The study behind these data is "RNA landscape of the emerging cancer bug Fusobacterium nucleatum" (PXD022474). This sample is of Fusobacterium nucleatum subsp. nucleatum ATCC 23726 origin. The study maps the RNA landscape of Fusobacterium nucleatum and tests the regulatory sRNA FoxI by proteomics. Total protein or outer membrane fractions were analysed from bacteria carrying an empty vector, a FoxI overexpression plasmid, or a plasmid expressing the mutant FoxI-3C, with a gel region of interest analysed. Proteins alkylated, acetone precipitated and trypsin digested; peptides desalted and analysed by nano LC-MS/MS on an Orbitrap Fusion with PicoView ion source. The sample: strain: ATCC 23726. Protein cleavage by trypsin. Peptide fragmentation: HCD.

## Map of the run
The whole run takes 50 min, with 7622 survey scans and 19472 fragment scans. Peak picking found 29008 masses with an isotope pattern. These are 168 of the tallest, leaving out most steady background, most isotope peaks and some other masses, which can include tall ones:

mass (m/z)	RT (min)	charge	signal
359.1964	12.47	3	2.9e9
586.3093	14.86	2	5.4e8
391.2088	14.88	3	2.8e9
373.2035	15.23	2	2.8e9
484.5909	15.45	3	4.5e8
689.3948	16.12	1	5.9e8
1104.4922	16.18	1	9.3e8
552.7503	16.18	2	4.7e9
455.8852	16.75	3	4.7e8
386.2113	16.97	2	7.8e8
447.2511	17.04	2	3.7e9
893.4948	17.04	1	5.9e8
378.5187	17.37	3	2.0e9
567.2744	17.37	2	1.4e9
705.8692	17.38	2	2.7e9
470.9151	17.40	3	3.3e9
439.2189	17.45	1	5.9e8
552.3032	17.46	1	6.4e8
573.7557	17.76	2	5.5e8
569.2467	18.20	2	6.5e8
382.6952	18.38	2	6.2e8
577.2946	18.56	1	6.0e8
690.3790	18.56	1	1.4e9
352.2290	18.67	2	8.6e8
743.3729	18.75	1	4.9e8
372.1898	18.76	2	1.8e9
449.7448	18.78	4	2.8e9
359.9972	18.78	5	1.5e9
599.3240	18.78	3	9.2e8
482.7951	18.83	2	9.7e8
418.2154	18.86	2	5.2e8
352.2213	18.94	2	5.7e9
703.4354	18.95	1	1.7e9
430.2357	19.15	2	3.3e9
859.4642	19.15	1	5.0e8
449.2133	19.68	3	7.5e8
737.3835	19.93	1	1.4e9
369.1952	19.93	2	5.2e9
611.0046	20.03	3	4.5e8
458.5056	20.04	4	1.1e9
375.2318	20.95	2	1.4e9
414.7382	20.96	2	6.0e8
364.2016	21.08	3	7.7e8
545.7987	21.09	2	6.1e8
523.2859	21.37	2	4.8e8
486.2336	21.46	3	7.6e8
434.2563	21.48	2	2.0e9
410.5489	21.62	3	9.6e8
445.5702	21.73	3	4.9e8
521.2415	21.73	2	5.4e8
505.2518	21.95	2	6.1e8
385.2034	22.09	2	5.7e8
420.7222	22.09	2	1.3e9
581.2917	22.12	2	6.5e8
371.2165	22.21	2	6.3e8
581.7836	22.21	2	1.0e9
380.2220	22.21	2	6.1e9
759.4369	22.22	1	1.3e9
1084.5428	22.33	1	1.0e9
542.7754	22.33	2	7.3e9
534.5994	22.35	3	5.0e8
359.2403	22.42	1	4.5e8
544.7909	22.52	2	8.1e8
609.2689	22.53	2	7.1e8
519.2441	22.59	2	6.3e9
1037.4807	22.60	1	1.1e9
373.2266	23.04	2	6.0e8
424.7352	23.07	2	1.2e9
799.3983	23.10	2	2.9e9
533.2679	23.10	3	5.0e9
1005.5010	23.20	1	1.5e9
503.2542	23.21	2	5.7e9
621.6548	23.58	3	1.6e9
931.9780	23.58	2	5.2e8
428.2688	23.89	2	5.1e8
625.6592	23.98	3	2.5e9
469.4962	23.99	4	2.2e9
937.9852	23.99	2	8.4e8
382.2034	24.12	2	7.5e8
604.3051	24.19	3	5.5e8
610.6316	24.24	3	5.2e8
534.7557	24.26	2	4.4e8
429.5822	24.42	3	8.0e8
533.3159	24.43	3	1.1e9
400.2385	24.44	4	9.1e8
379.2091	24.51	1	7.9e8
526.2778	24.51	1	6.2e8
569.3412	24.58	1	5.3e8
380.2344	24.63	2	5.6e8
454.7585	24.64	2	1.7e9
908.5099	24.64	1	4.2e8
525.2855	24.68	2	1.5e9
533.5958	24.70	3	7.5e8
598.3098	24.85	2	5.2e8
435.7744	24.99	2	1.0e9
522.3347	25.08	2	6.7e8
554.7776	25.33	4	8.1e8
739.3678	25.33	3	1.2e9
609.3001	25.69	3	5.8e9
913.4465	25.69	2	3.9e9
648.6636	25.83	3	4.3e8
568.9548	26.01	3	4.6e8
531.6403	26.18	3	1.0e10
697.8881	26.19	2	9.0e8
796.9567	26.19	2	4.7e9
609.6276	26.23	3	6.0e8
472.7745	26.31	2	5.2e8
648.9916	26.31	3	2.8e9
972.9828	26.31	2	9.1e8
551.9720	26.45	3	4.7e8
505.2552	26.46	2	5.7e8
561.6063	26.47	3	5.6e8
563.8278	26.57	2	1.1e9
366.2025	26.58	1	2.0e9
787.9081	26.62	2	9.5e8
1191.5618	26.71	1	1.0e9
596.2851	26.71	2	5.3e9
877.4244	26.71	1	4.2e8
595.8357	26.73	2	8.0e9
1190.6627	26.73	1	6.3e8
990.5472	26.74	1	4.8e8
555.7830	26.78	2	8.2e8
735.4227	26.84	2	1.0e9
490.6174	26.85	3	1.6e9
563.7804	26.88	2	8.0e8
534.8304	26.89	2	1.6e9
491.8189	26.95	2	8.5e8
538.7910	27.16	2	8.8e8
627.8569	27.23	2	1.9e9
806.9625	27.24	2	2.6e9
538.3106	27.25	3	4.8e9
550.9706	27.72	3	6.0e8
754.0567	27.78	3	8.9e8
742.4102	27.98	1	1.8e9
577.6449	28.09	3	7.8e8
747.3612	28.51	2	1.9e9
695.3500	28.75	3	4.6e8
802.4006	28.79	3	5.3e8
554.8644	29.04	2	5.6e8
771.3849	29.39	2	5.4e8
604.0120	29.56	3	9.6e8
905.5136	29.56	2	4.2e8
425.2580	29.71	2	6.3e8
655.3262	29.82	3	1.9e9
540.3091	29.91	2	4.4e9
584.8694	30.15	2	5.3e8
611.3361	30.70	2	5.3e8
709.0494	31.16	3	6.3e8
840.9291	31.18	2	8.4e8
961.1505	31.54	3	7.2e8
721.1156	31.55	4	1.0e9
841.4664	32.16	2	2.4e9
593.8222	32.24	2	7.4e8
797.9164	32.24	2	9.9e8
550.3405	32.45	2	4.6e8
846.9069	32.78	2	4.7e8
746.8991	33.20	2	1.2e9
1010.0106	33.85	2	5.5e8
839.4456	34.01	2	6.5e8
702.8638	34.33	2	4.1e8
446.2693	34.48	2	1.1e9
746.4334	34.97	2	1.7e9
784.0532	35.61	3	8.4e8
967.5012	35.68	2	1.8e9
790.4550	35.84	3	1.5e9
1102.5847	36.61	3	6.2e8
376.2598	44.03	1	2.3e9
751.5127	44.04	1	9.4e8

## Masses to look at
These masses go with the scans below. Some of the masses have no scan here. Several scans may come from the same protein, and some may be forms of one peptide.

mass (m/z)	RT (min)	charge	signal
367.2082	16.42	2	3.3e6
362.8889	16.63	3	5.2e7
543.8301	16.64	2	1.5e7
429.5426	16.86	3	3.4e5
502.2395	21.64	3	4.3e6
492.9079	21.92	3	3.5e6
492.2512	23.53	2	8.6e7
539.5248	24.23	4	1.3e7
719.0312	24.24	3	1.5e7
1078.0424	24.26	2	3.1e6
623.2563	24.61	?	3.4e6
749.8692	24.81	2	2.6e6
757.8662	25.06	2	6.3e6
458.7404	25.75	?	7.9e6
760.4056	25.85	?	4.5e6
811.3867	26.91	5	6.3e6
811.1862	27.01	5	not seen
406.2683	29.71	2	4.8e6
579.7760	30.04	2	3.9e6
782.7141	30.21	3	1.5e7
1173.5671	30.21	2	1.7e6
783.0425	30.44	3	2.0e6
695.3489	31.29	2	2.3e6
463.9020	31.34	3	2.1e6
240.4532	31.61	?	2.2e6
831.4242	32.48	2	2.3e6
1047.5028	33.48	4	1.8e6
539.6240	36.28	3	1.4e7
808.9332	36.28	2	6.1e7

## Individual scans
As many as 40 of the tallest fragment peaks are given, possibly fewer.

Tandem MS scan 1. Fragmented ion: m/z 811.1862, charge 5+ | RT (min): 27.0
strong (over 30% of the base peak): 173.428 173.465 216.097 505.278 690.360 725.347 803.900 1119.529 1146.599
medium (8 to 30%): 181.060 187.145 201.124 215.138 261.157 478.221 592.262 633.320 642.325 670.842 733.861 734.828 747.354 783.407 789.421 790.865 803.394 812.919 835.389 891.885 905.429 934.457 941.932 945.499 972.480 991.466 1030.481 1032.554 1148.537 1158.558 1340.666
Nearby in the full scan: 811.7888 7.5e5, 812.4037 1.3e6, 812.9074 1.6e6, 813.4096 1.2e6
Peak assignments: 633.320 is y5, 972.480 is y8 +TTH, 891.885 is y15²⁺, 1148.537 is y20²⁺, 216.097 is b2 +SQ, 478.221 is y8-NH3²⁺
Likeliest peptide: SQVTLAYDENGKVDHVDSIVVSVQHDEDTTHDEIEK 0.60
From: S-adenosylmethionine synthase (metK, Q8RGE5), if the peptide is right

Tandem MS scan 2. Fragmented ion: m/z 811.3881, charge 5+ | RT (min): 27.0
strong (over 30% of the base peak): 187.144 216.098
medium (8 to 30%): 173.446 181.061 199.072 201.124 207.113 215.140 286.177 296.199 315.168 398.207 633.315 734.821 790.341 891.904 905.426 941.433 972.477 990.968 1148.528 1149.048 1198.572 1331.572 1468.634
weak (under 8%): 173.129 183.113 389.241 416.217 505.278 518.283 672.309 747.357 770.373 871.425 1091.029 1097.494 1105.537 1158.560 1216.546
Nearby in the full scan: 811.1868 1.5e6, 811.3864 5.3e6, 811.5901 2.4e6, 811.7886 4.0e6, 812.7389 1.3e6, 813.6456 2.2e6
Peak assignments: 389.241 is y3 +IEK, 518.283 is y4 +E, 633.315 is y5 +D, 770.373 is y6 +H, 871.425 is y7 +T, 972.477 is y8 +T, 1216.546 is y10 +ED, 1331.572 is y11 +D, 1468.634 is y12 +H, 734.821 is y12²⁺, 891.904 is y15²⁺ +SVQ, 941.433 is y16²⁺ +V, 990.968 is y17²⁺ +V, 1091.029 is y19²⁺ +SI, 1148.528 is y20²⁺ +D, 216.098 is b2 +SQ, 315.168 is b3 +V, 416.217 is b4 +T, 790.341 is y13-NH3²⁺, 199.072 is b2-NH3, 398.207 is b4-H2O, 173.129 is VT-CO internal, 183.113 is VT-H2O internal, 187.144 is TL-CO internal, 201.124 is VT internal, 215.140 is TL internal, 286.177 is TLA internal
Likeliest peptide: SQVTLAYDENGKVDHVDSIVVSVQHDEDTTHDEIEK with an M+1 precursor 0.85
From: S-adenosylmethionine synthase (metK, Q8RGE5)

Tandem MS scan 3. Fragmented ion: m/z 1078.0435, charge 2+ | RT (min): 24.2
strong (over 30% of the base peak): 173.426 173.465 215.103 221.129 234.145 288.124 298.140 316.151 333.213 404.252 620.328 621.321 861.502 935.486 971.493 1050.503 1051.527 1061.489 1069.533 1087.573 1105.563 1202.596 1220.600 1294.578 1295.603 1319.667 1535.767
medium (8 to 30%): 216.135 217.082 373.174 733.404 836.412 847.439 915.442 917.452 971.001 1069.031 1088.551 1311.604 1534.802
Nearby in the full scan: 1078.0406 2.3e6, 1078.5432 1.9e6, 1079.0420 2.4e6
Peak assignments: 234.145 is y2 +SK, 333.213 is y3 +V, 404.252 is y4 +A, 620.328 is y6 +SE, 733.404 is y7 +I, 861.502 is y8 +K, 1105.563 is y10 +ED, 1220.600 is y11 +D, 1319.667 is y12 +V, 1534.802 is y14 +SK, 971.001 is y18²⁺, 215.103 is b2 +VD, 316.151 is b3 +T, 836.412 is b8, 935.486 is b9 +V, 1050.503 is b10 +D, 1294.578 is b12 +ED, 1535.767 is b14 +KI, 216.135 is y2-H2O, 1087.573 is y10-H2O, 1088.551 is y10-NH3, 1202.596 is y11-H2O, 298.140 is b3-H2O, 1069.031 is precursor-H2O²⁺, 1069.533 is precursor-NH3²⁺, 217.082 is DT internal, 373.174 is EDK internal
Likeliest peptide: VDTFGTSKVDEDKISEAVSK 0.99
From: S-adenosylmethionine synthase (metK, Q8RGE5)

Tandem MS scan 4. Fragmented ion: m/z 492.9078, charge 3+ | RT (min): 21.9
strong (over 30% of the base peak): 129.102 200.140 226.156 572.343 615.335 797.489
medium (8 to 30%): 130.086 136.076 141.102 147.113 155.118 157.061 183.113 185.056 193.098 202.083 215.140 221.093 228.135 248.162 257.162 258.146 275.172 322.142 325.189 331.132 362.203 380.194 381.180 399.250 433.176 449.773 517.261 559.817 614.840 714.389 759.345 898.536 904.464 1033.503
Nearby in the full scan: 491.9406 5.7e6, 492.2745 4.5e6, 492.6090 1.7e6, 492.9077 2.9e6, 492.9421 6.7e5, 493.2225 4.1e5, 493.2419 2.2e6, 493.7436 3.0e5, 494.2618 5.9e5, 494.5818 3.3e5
Peak assignments: 147.113 is y1 +K, 275.172 is y2 +Q, 714.389 is y6, 904.464 is y7 +W[+3.9949], 1033.503 is y8 +E, 517.261 is y8²⁺, 202.083 is b2 +SN, 129.102 is y1-H2O, 130.086 is y1-NH3, 257.162 is y2-H2O, 258.146 is y2-NH3, 185.056 is b2-NH3
Likeliest peptide: SNEIEW[+3.9949]ARPDQK 0.90
From: S-adenosylmethionine synthase (metK, Q8RGE5)

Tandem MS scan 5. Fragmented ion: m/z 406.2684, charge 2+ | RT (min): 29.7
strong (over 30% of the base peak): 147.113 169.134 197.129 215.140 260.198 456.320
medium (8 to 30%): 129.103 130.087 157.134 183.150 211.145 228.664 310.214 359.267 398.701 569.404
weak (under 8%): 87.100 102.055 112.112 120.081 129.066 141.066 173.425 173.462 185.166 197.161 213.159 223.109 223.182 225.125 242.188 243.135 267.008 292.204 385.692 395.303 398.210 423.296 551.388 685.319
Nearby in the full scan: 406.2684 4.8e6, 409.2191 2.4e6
Peak assignments: 147.113 is y1 +K, 260.198 is y2 +I, 359.267 is y3 +V, 456.320 is y4 +P, 228.664 is y4²⁺, 569.404 is y5 +L, 243.135 is b2 +EL, 129.103 is y1-H2O, 130.087 is y1-NH3, 242.188 is y2-H2O, 225.125 is b2-H2O, 102.055 is a1, 215.140 is a2, 169.134 is PV-CO internal, 183.150 is LP-CO internal, 185.166 is VI-CO internal, 197.129 is PV internal, 211.145 is LP internal, 213.159 is VI internal, 310.214 is LPV internal, 423.296 is LLPV internal
Likeliest peptide: ELLPVIK 0.98
From: Putative alanine racemase (HMPREF0397_1525, D5RE90)

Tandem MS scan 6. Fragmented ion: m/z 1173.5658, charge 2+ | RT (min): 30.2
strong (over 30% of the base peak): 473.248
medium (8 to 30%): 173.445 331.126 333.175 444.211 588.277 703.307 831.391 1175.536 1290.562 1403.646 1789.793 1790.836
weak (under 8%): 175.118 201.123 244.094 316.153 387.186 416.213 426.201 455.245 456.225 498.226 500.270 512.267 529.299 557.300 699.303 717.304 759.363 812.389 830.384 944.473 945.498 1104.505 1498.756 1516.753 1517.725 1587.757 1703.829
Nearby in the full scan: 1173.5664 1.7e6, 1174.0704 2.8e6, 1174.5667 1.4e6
Peak assignments: 175.118 is y1 +R, 473.248 is y4 +PNS, 588.277 is y5 +D, 703.307 is y6 +D, 831.391 is y7 +K, 944.473 is y8 +L, 1104.505 is y9 +C[+57.0215], 1175.536 is y10 +A, 1290.562 is y11 +D, 1403.646 is y12 +L, 1516.753 is y13 +I, 1587.757 is y14 +A, 201.123 is b2 +IS, 316.153 is b3 +D, 444.211 is b4 +Q, 557.300 is b5 +I, 759.363 is b7 +SD, 830.384 is b8 +A, 455.245 is y4-H2O, 456.225 is y4-NH3, 1498.756 is y13-H2O, 426.201 is b4-H2O, 812.389 is b8-H2O, 416.213 is a4, 529.299 is a5, 244.094 is DQ internal, 331.126 is SDQ internal, 387.186 is ISDA internal
Likeliest peptide: ISDQISDAILDAC[+57.0215]LKDDPNSR 0.99
From: S-adenosylmethionine synthase (metK, Q8RGE5)

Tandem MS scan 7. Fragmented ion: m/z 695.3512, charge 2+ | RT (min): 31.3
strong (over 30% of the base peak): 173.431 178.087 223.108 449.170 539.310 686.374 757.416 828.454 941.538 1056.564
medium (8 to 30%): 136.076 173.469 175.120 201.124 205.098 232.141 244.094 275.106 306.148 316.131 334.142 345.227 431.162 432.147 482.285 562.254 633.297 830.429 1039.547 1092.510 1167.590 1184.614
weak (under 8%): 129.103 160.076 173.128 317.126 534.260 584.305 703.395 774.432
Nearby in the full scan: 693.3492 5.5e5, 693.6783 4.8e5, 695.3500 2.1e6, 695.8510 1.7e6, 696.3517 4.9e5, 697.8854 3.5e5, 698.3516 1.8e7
Peak assignments: 175.120 is y1 +R, 232.141 is y2 +G, 345.227 is y3 +I, 482.285 is y4 +H, 539.310 is y5 +G, 686.374 is y6 +F, 757.416 is y7 +A, 828.454 is y8 +A, 941.538 is y9 +L, 1056.564 is y10 +D, 1184.614 is y11 +Q, 334.142 is b2 +[+42.0106]-YQ, 449.170 is b3 +D, 562.254 is b4 +L, 633.297 is b5 +A, 1039.547 is y10-NH3, 1167.590 is y11-NH3, 584.305 is y11-NH3²⁺, 316.131 is b2-H2O, 431.162 is b3-H2O, 432.147 is b3-NH3, 178.087 is a1, 306.148 is a2, 534.260 is a4, 205.098 is FG internal, 244.094 is QD internal, 136.076 is imm. Y
Likeliest peptide: [+42.0106]-YQDLAAFGHIGR 0.85
From: S-adenosylmethionine synthase (metK, Q8RGE5)

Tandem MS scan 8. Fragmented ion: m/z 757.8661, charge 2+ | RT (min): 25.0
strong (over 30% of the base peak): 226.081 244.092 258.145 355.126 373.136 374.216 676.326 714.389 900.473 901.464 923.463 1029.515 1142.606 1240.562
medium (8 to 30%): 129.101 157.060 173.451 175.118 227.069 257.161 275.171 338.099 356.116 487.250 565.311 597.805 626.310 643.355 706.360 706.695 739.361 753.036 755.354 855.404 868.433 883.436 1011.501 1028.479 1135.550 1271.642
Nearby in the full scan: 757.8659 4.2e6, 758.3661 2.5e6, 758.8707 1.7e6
Peak assignments: 275.171 is y2 +QK, 487.250 is y4 +PD, 643.355 is y5 +R, 714.389 is y6 +A, 900.473 is y7 +W, 1029.515 is y8 +E, 1142.606 is y9 +I, 1271.642 is y10 +E, 244.092 is b2 +[+42.0106]-SN, 373.136 is b3 +E, 1028.479 is b8, 1240.562 is b10 +PD, 129.101 is y1-H2O, 257.161 is y2-H2O, 258.145 is y2-NH3, 883.436 is y7-NH3, 1011.501 is y8-H2O, 226.081 is b2-H2O, 227.069 is b2-NH3, 355.126 is b3-H2O
Likeliest peptide: [+42.0106]-SNEIEWARPDQK 0.80
From: S-adenosylmethionine synthase (metK, Q8RGE5), if the peptide is right

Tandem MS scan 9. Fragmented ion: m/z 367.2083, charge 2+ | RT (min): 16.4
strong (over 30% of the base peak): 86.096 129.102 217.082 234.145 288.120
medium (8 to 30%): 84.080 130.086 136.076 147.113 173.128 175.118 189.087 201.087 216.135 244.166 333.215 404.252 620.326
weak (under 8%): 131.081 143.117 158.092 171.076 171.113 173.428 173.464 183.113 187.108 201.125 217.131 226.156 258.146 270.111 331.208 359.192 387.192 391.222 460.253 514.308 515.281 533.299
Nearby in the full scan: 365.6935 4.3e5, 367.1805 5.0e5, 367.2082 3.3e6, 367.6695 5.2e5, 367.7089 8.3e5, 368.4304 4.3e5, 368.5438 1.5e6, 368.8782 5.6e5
Compared with scan 3, this peptide measures about 1421.67 Da lighter. Recurring here: scan 3's y2, y3, y4 and y6.
Peak assignments: 147.113 is y1 +K, 234.145 is y2 +S, 333.215 is y3 +V, 404.252 is y4 +A, 533.299 is y5 +E, 620.326 is y6 +S, 201.125 is b2 +IS, 129.102 is y1-H2O, 130.086 is y1-NH3, 216.135 is y2-H2O, 515.281 is y5-H2O, 258.146 is y5-H2O²⁺, 183.113 is b2-H2O, 173.128 is a2, 143.117 is AV-CO internal, 171.113 is AV internal, 187.108 is VS internal, 189.087 is SE-CO internal, 201.087 is EA internal, 217.082 is SE internal, 270.111 is SEA-H2O internal, 288.120 is SEA internal, 387.192 is SEAV internal, 84.080 is imm. K-NH3, 86.096 is imm. L/I
Likeliest peptide: ISEAVSK 0.98
From: S-adenosylmethionine synthase (metK, Q8RGE5)

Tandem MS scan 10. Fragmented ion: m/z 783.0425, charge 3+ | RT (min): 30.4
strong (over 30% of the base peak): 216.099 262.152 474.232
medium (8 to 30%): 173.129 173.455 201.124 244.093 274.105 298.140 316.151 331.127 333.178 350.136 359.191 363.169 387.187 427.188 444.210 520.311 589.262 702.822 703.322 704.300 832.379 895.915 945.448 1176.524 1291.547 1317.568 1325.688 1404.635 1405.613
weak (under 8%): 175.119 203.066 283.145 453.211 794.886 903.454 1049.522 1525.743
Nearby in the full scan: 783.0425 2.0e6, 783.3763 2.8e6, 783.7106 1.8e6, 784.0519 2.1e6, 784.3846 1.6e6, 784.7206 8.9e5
Against scan 6, this peptide measures about 0.99 Da heavier. The peaks in common include that scan's b2, b3, b4 and y1. Moved by the same mass: scan 6's y4 to 474.232, y5 to 589.262, y7 to 832.379, y8 to 945.448, y10 to 1176.524.
Peak assignments: 175.119 is y1 +R, 262.152 is y2 +S, 474.232 is y4 +PN[+0.9840], 589.262 is y5 +D, 832.379 is y7 +KD, 945.448 is y8 +L, 1176.524 is y10 +AC[+57.0215], 1291.547 is y11 +D, 1404.635 is y12 +L, 702.822 is y12²⁺, 794.886 is y14²⁺ +AI, 895.915 is y16²⁺ +SD, 201.124 is b2 +IS, 316.151 is b3 +D, 444.210 is b4 +Q, 298.140 is b3-H2O, 427.188 is b4-NH3, 173.129 is a2, 203.066 is SD internal, 216.099 is DQ-CO internal, 244.093 is DQ internal, 274.105 is SDA internal, 331.127 is SDQ internal, 387.187 is ISDA internal, 703.322 is y12²⁺ iso1
Likeliest peptide: ISDQISDAILDAC[+57.0215]LKDDPN[+0.9840]SR 0.99
From: S-adenosylmethionine synthase (metK, Q8RGE5)

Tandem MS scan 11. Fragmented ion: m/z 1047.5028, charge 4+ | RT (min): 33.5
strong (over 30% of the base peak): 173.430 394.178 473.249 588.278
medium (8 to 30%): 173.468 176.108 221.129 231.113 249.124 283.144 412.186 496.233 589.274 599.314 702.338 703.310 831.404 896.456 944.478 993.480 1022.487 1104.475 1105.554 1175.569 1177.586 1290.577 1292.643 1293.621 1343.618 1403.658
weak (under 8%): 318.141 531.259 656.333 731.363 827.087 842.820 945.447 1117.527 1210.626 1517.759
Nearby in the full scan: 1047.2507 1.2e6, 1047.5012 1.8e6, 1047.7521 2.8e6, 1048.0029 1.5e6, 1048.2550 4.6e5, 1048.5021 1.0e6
Peak assignments: 473.249 is y4, 588.278 is y5 +D, 703.310 is y6 +D, 831.404 is y7 +K, 944.478 is y8 +L, 1175.569 is y10 +AC[+57.0215], 1290.577 is y11 +D, 1403.658 is y12 +L, 702.338 is y12²⁺, 249.124 is b2 +FT, 412.186 is b3 +Y, 231.113 is b2-H2O, 394.178 is b3-H2O, 221.129 is a2, 656.333 is PDKISD internal
Likeliest peptide: FTYFTSEFVSPGHPDKISDQISDAILDAC[+57.0215]LKDDPNSR with an M+1 precursor 0.85
From: S-adenosylmethionine synthase (metK, Q8RGE5)

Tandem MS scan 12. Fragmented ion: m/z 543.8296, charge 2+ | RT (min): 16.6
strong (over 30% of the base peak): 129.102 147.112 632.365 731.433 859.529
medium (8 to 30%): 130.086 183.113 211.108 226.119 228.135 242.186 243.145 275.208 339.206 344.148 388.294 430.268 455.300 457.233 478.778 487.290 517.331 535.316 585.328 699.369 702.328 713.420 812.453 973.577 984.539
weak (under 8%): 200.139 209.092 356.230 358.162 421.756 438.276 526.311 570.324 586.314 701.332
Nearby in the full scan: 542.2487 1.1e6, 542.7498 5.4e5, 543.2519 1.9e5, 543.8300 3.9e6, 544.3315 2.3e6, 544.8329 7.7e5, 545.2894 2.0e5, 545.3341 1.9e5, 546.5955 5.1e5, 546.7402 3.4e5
Peak assignments: 147.112 is y1 +K, 275.208 is y2 +K, 388.294 is y3 +L, 517.331 is y4 +E, 632.365 is y5 +D, 731.433 is y6 +V, 859.529 is y7 +K, 430.268 is y7²⁺, 973.577 is y8 +N, 487.290 is y8²⁺, 228.135 is b2 +LN, 356.230 is b3 +K, 455.300 is b4 +V, 570.324 is b5 +D, 699.369 is b6 +E, 812.453 is b7 +L, 129.102 is y1-H2O, 130.086 is y1-NH3, 713.420 is y6-H2O, 421.756 is y7-NH3²⁺, 478.778 is y8-NH3²⁺, 211.108 is b2-NH3, 339.206 is b3-NH3, 438.276 is b4-NH3, 200.139 is a2, 535.316 is precursor-NH3²⁺, 242.186 is LK internal, 243.145 is NK internal, 344.148 is VDE internal, 358.162 is DEL internal, 457.233 is VDEL internal
Likeliest peptide: LNKVDELKK 0.99
From: S-adenosylmethionine synthase (metK, Q8RGE5)

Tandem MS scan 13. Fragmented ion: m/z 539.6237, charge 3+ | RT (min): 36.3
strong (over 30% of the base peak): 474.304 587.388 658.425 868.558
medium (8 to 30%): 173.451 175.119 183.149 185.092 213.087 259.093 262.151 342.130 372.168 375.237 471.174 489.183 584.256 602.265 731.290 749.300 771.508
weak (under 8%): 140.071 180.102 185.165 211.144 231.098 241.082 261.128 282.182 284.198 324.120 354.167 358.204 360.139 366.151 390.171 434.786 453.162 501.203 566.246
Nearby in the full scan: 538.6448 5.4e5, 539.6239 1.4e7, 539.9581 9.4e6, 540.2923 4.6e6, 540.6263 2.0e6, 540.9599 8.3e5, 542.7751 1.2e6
Peak assignments: 175.119 is y1 +R, 262.151 is y2 +S, 375.237 is y3 +L, 474.304 is y4 +V, 587.388 is y5 +L, 658.425 is y6 +A, 771.508 is y7 +L, 868.558 is y8 +P, 434.786 is y8²⁺, 231.098 is b2 +ET, 360.139 is b3 +E, 489.183 is b4 +E, 602.265 is b5 +L, 749.300 is b6 +M[+15.9949], 213.087 is b2-H2O, 342.130 is b3-H2O, 471.174 is b4-H2O, 584.256 is b5-H2O, 731.290 is b6-H2O, 183.149 is PL-CO internal, 211.144 is PL internal, 241.082 is EE-H2O internal, 259.093 is EE internal, 261.128 is LM[+15.9949] internal, 282.182 is PLA internal, 284.198 is ALV internal, 390.171 is ELM[+15.9949] internal
Likeliest peptide: ETEELM[+15.9949]PLALVLSR 0.99
From: S-adenosylmethionine synthase (metK, Q8RGE5)

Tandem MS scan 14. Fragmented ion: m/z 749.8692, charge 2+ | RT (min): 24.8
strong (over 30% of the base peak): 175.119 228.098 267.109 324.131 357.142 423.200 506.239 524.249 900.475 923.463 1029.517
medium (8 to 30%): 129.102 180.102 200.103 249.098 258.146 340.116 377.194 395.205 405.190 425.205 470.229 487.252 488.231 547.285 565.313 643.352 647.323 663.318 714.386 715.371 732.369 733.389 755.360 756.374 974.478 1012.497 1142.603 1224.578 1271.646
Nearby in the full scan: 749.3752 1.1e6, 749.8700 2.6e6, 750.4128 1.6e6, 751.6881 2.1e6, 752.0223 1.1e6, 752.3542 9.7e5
Peak assignments: 487.252 is y4, 643.352 is y5 +R, 714.386 is y6 +A, 900.475 is y7 +W, 1029.517 is y8 +E, 1142.603 is y9 +I, 1271.646 is y10 +E, 228.098 is b2 +[+26.0157]-SN, 357.142 is b3 +E, 470.229 is b4 +I, 1012.497 is b8, 1224.578 is b10 +PD, 129.102 is y1-H2O, 258.146 is y2-NH3, 340.116 is b3-NH3, 200.103 is a2
Likeliest peptide: [+26.0157]-SNEIEWARPDQK 0.65
From: S-adenosylmethionine synthase (metK, Q8RGE5), if the peptide is right

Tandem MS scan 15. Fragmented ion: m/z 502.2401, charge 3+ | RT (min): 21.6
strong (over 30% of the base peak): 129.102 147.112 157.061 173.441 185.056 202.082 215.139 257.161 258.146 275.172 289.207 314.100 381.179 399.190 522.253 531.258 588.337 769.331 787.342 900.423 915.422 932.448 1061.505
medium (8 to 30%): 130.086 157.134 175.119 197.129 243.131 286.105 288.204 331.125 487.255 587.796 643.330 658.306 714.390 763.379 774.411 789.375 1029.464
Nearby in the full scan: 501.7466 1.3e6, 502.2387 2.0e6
Compared with scan 4, this peptide measures about 28.00 Da heavier. Recurring here: scan 4's b2, y1, y2 and y6. Shifted by that mass, divided by the ion's charge: scan 4's y7 to 932.448, y8 to 1061.505, y8²⁺ to 531.258.
Peak assignments: 147.112 is y1 +K, 275.172 is y2 +Q, 487.255 is y4 +PD, 714.390 is y6 +AR, 932.448 is y7 +W[+31.9898], 1061.505 is y8 +E, 531.258 is y8²⁺, 587.796 is y9²⁺ +I, 202.082 is b2 +SN, 331.125 is b3 +E, 129.102 is y1-H2O, 130.086 is y1-NH3, 257.161 is y2-H2O, 258.146 is y2-NH3, 915.422 is y7-NH3, 522.253 is y8-H2O²⁺, 185.056 is b2-NH3, 314.100 is b3-NH3
Likeliest peptide: SNEIEW[+31.9898]ARPDQK 0.90
From: S-adenosylmethionine synthase (metK, Q8RGE5)

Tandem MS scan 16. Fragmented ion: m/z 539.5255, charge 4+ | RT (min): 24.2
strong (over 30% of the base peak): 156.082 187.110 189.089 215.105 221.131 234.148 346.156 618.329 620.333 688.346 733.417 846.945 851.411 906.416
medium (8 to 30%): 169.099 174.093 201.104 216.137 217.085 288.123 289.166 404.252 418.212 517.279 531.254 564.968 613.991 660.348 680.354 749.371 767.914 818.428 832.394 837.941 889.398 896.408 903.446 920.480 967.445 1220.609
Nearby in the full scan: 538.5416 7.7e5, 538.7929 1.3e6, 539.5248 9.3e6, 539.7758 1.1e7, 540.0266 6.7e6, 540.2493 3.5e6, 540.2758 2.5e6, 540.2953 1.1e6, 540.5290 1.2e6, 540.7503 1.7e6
Same neutral mass as scan 3, at another charge and at about the same time. The peaks in common include that scan's b2, y2, y4, y6, y7 and y11.
Peak assignments: 234.148 is y2 +SK, 404.252 is y4 +AV, 620.333 is y6 +SE, 733.417 is y7 +I, 1220.609 is y11, 660.348 is y12²⁺ +V, 767.914 is y14²⁺ +SK, 818.428 is y15²⁺ +T, 846.945 is y16²⁺ +G, 564.968 is y16³⁺, 920.480 is y17²⁺ +F, 613.991 is y17³⁺, 215.105 is b2 +VD, 216.137 is y2-H2O, 837.941 is y16-H2O²⁺, 903.446 is b17-NH3²⁺, 187.110 is a2, 189.089 is TS internal, 217.085 is DT internal, 288.123 is SEA internal
Likeliest peptide: VDTFGTSKVDEDKISEAVSK 0.99
From: S-adenosylmethionine synthase (metK, Q8RGE5)

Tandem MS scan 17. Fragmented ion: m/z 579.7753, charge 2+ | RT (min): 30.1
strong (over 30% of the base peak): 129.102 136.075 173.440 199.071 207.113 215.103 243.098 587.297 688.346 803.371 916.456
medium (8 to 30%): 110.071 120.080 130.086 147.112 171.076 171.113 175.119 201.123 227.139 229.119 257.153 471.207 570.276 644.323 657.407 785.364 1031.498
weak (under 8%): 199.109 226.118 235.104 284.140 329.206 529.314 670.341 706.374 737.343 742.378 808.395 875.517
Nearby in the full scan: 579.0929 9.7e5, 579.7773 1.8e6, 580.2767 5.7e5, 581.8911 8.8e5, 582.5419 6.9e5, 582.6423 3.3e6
Peak assignments: 175.119 is y1 +R, 587.297 is y4 +PWE, 688.346 is y5 +T, 803.371 is y6 +D, 916.456 is y7 +I, 1031.498 is y8 +D, 243.098 is b2 +[+26.0157]-TD, 471.207 is b4 +ID, 570.276 is y4-NH3, 670.341 is y5-H2O, 785.364 is y6-H2O, 215.103 is a2, 171.113 is TP-CO internal, 199.109 is TP internal, 201.123 is DI-CO internal, 229.119 is DI internal, 284.140 is PW internal
Likeliest peptide: [+26.0157]-TDIDTPWER 0.85
From: S-adenosylmethionine synthase (metK, Q8RGE5)

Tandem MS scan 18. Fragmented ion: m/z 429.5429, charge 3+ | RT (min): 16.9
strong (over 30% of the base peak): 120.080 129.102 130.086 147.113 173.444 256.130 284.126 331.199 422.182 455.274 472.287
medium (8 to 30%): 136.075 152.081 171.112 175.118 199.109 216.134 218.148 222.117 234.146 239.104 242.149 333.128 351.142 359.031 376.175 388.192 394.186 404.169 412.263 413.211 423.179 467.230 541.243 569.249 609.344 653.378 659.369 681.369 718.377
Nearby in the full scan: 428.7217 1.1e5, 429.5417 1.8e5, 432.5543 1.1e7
Peak assignments: 147.113 is y1 +K, 234.146 is y2 +S, 331.199 is y3 +P, 718.377 is y7, 351.142 is b4, 422.182 is b5 +A, 569.249 is b6 +F, 129.102 is y1-H2O, 130.086 is y1-NH3, 216.134 is y2-H2O, 333.128 is b4-H2O, 404.169 is b5-H2O, 152.081 is a1, 394.186 is a5, 120.080 is imm. F
Likeliest peptide: [+42.0106]-HGGGAFSGKDPSK 0.90
From: S-adenosylmethionine synthase (metK, Q8RGE5)

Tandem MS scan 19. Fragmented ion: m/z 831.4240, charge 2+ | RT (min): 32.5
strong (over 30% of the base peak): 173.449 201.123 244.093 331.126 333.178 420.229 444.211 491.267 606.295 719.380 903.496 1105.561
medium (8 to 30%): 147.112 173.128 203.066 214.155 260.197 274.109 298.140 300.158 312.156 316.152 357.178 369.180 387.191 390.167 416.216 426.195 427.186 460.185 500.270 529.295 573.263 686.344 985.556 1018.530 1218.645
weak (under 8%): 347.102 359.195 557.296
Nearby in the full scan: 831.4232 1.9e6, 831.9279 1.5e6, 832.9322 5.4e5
Relative to scan 6, this peptide measures about 684.28 Da lighter. The peaks in common include scan 6's b2, b3, b4 and b5. Moved by the same mass: scan 6's y7 to 147.112 (y1 here), y9 to 420.229 (y3 here), y12 to 719.380 (y6 here).
Peak assignments: 147.112 is y1 +K, 260.197 is y2 +L, 420.229 is y3 +C[+57.0215], 491.267 is y4 +A, 606.295 is y5 +D, 719.380 is y6 +L, 903.496 is y8 +AI, 1018.530 is y9 +D, 1105.561 is y10 +S, 1218.645 is y11 +I, 201.123 is b2 +IS, 316.152 is b3 +D, 444.211 is b4 +Q, 557.296 is b5 +I, 298.140 is b3-H2O, 427.186 is b4-NH3, 173.128 is a2, 416.216 is a4, 203.066 is SD internal, 244.093 is DQ internal, 300.158 is DAI internal, 331.126 is SDQ internal, 347.102 is DAC[+57.0215] internal, 357.178 is DQI internal, 387.191 is ISDA internal, 460.185 is LDAC[+57.0215] internal
Likeliest peptide: ISDQISDAILDAC[+57.0215]LK 0.99
From: S-adenosylmethionine synthase (metK, Q8RGE5)

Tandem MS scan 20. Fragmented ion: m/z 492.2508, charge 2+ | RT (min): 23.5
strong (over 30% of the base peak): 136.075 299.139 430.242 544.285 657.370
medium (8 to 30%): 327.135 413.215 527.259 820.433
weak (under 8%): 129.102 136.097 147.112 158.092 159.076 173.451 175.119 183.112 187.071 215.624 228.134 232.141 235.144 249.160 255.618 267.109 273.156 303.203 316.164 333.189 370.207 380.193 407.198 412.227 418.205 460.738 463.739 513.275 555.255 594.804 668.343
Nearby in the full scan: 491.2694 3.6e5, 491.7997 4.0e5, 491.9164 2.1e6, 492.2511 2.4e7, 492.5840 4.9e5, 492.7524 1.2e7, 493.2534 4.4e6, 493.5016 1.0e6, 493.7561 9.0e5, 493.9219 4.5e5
Peak assignments: 175.119 is y1 +R, 232.141 is y2 +G, 333.189 is y3 +T, 430.242 is y4 +P, 215.624 is y4²⁺, 544.285 is y5 +N, 657.370 is y6 +I, 820.433 is y7 +Y, 327.135 is b2 +YY, 158.092 is y1-NH3, 316.164 is y3-NH3, 413.215 is y4-NH3, 527.259 is y5-NH3, 299.139 is a2, 412.227 is a3, 159.076 is TG internal, 228.134 is IN internal, 136.075 is imm. Y
Likeliest peptide: YYINPTGR 0.99
From: S-adenosylmethionine synthase (metK, Q8RGE5)

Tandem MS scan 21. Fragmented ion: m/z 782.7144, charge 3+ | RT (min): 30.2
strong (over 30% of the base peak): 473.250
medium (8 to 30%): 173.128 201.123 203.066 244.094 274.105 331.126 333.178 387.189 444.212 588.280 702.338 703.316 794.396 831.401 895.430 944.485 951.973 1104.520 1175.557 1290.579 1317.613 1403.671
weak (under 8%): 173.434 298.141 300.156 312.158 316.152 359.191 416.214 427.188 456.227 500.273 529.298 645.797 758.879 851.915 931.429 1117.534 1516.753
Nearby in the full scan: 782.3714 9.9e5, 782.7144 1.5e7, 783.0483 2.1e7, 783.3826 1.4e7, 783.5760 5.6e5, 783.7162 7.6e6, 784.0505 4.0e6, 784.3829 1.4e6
The same neutral mass as scan 6, in a different charge state and at about the same time. The peaks in common include that scan's y5, y7, y8, y9, y10, y11, y12 and y13.
Peak assignments: 473.250 is y4, 588.280 is y5 +D, 831.401 is y7 +KD, 944.485 is y8 +L, 1104.520 is y9 +C[+57.0215], 1175.557 is y10 +A, 1290.579 is y11 +D, 645.797 is y11²⁺, 1403.671 is y12 +L, 702.338 is y12²⁺, 1516.753 is y13 +I, 758.879 is y13²⁺, 794.396 is y14²⁺ +A, 851.915 is y15²⁺ +D, 895.430 is y16²⁺ +S, 951.973 is y17²⁺ +I, 201.123 is b2 +IS, 316.152 is b3 +D, 444.212 is b4 +Q, 456.227 is y4-NH3, 298.141 is b3-H2O, 427.188 is b4-NH3, 173.128 is a2, 416.214 is a4, 203.066 is SD internal, 244.094 is DQ internal, 274.105 is SDA internal, 300.156 is DAI internal, 331.126 is SDQ internal, 387.189 is ISDA internal
Likeliest peptide: ISDQISDAILDAC[+57.0215]LKDDPNSR 0.99
From: S-adenosylmethionine synthase (metK, Q8RGE5)

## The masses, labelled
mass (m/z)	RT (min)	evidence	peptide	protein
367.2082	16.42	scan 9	ISEAVSK	metK
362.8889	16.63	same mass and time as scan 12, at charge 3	LNKVDELKK	metK
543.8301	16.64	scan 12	LNKVDELKK	metK
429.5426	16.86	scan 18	[+42.0106]-HGGGAFSGKDPSK	metK
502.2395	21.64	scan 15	SNEIEW[+31.9898]ARPDQK	metK
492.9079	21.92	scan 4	SNEIEW[+3.9949]ARPDQK	metK
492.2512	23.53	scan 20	YYINPTGR	metK
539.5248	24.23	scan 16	VDTFGTSKVDEDKISEAVSK	metK
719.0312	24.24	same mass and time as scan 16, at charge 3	VDTFGTSKVDEDKISEAVSK	metK
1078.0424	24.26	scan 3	VDTFGTSKVDEDKISEAVSK	metK
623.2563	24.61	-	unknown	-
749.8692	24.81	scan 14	[+26.0157]-SNEIEWARPDQK (uncertain)	metK, if the peptide is right
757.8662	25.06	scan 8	[+42.0106]-SNEIEWARPDQK (uncertain)	metK, if the peptide is right
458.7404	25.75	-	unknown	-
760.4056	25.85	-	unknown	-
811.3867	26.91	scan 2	SQVTLAYDENGKVDHVDSIVVSVQHDEDTTHDEIEK with an M+1 precursor	metK
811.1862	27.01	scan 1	SQVTLAYDENGKVDHVDSIVVSVQHDEDTTHDEIEK (uncertain)	metK, if the peptide is right
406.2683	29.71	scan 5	ELLPVIK	Putative alanine racemase (D5RE90)
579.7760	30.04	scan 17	[+26.0157]-TDIDTPWER	metK
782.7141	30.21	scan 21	ISDQISDAILDAC[+57.0215]LKDDPNSR	metK
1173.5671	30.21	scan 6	ISDQISDAILDAC[+57.0215]LKDDPNSR	metK
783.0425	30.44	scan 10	ISDQISDAILDAC[+57.0215]LKDDPN[+0.9840]SR	metK
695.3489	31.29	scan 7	[+42.0106]-YQDLAAFGHIGR	metK
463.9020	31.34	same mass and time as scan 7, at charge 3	[+42.0106]-YQDLAAFGHIGR	metK
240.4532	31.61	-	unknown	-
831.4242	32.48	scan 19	ISDQISDAILDAC[+57.0215]LK	metK
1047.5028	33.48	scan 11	FTYFTSEFVSPGHPDKISDQISDAILDAC[+57.0215]LKDDPNSR with an M+1 precursor	metK
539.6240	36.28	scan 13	ETEELM[+15.9949]PLALVLSR	metK
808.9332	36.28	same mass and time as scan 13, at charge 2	ETEELM[+15.9949]PLALVLSR	metK

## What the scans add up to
- Scans 2, 3, 4, 6, 7, 9, 10, 11, 12, 13, 15, 16, 17, 18, 19, 20 and 21: 13 peptides of S-adenosylmethionine synthase (metK, Q8RGE5). These scans cover residues 4-40, 124-137, 149-196, 219-226, 254-266, 309-328 and 350-379 of its 383 residues. Scans 1, 8 and 14 may belong here too.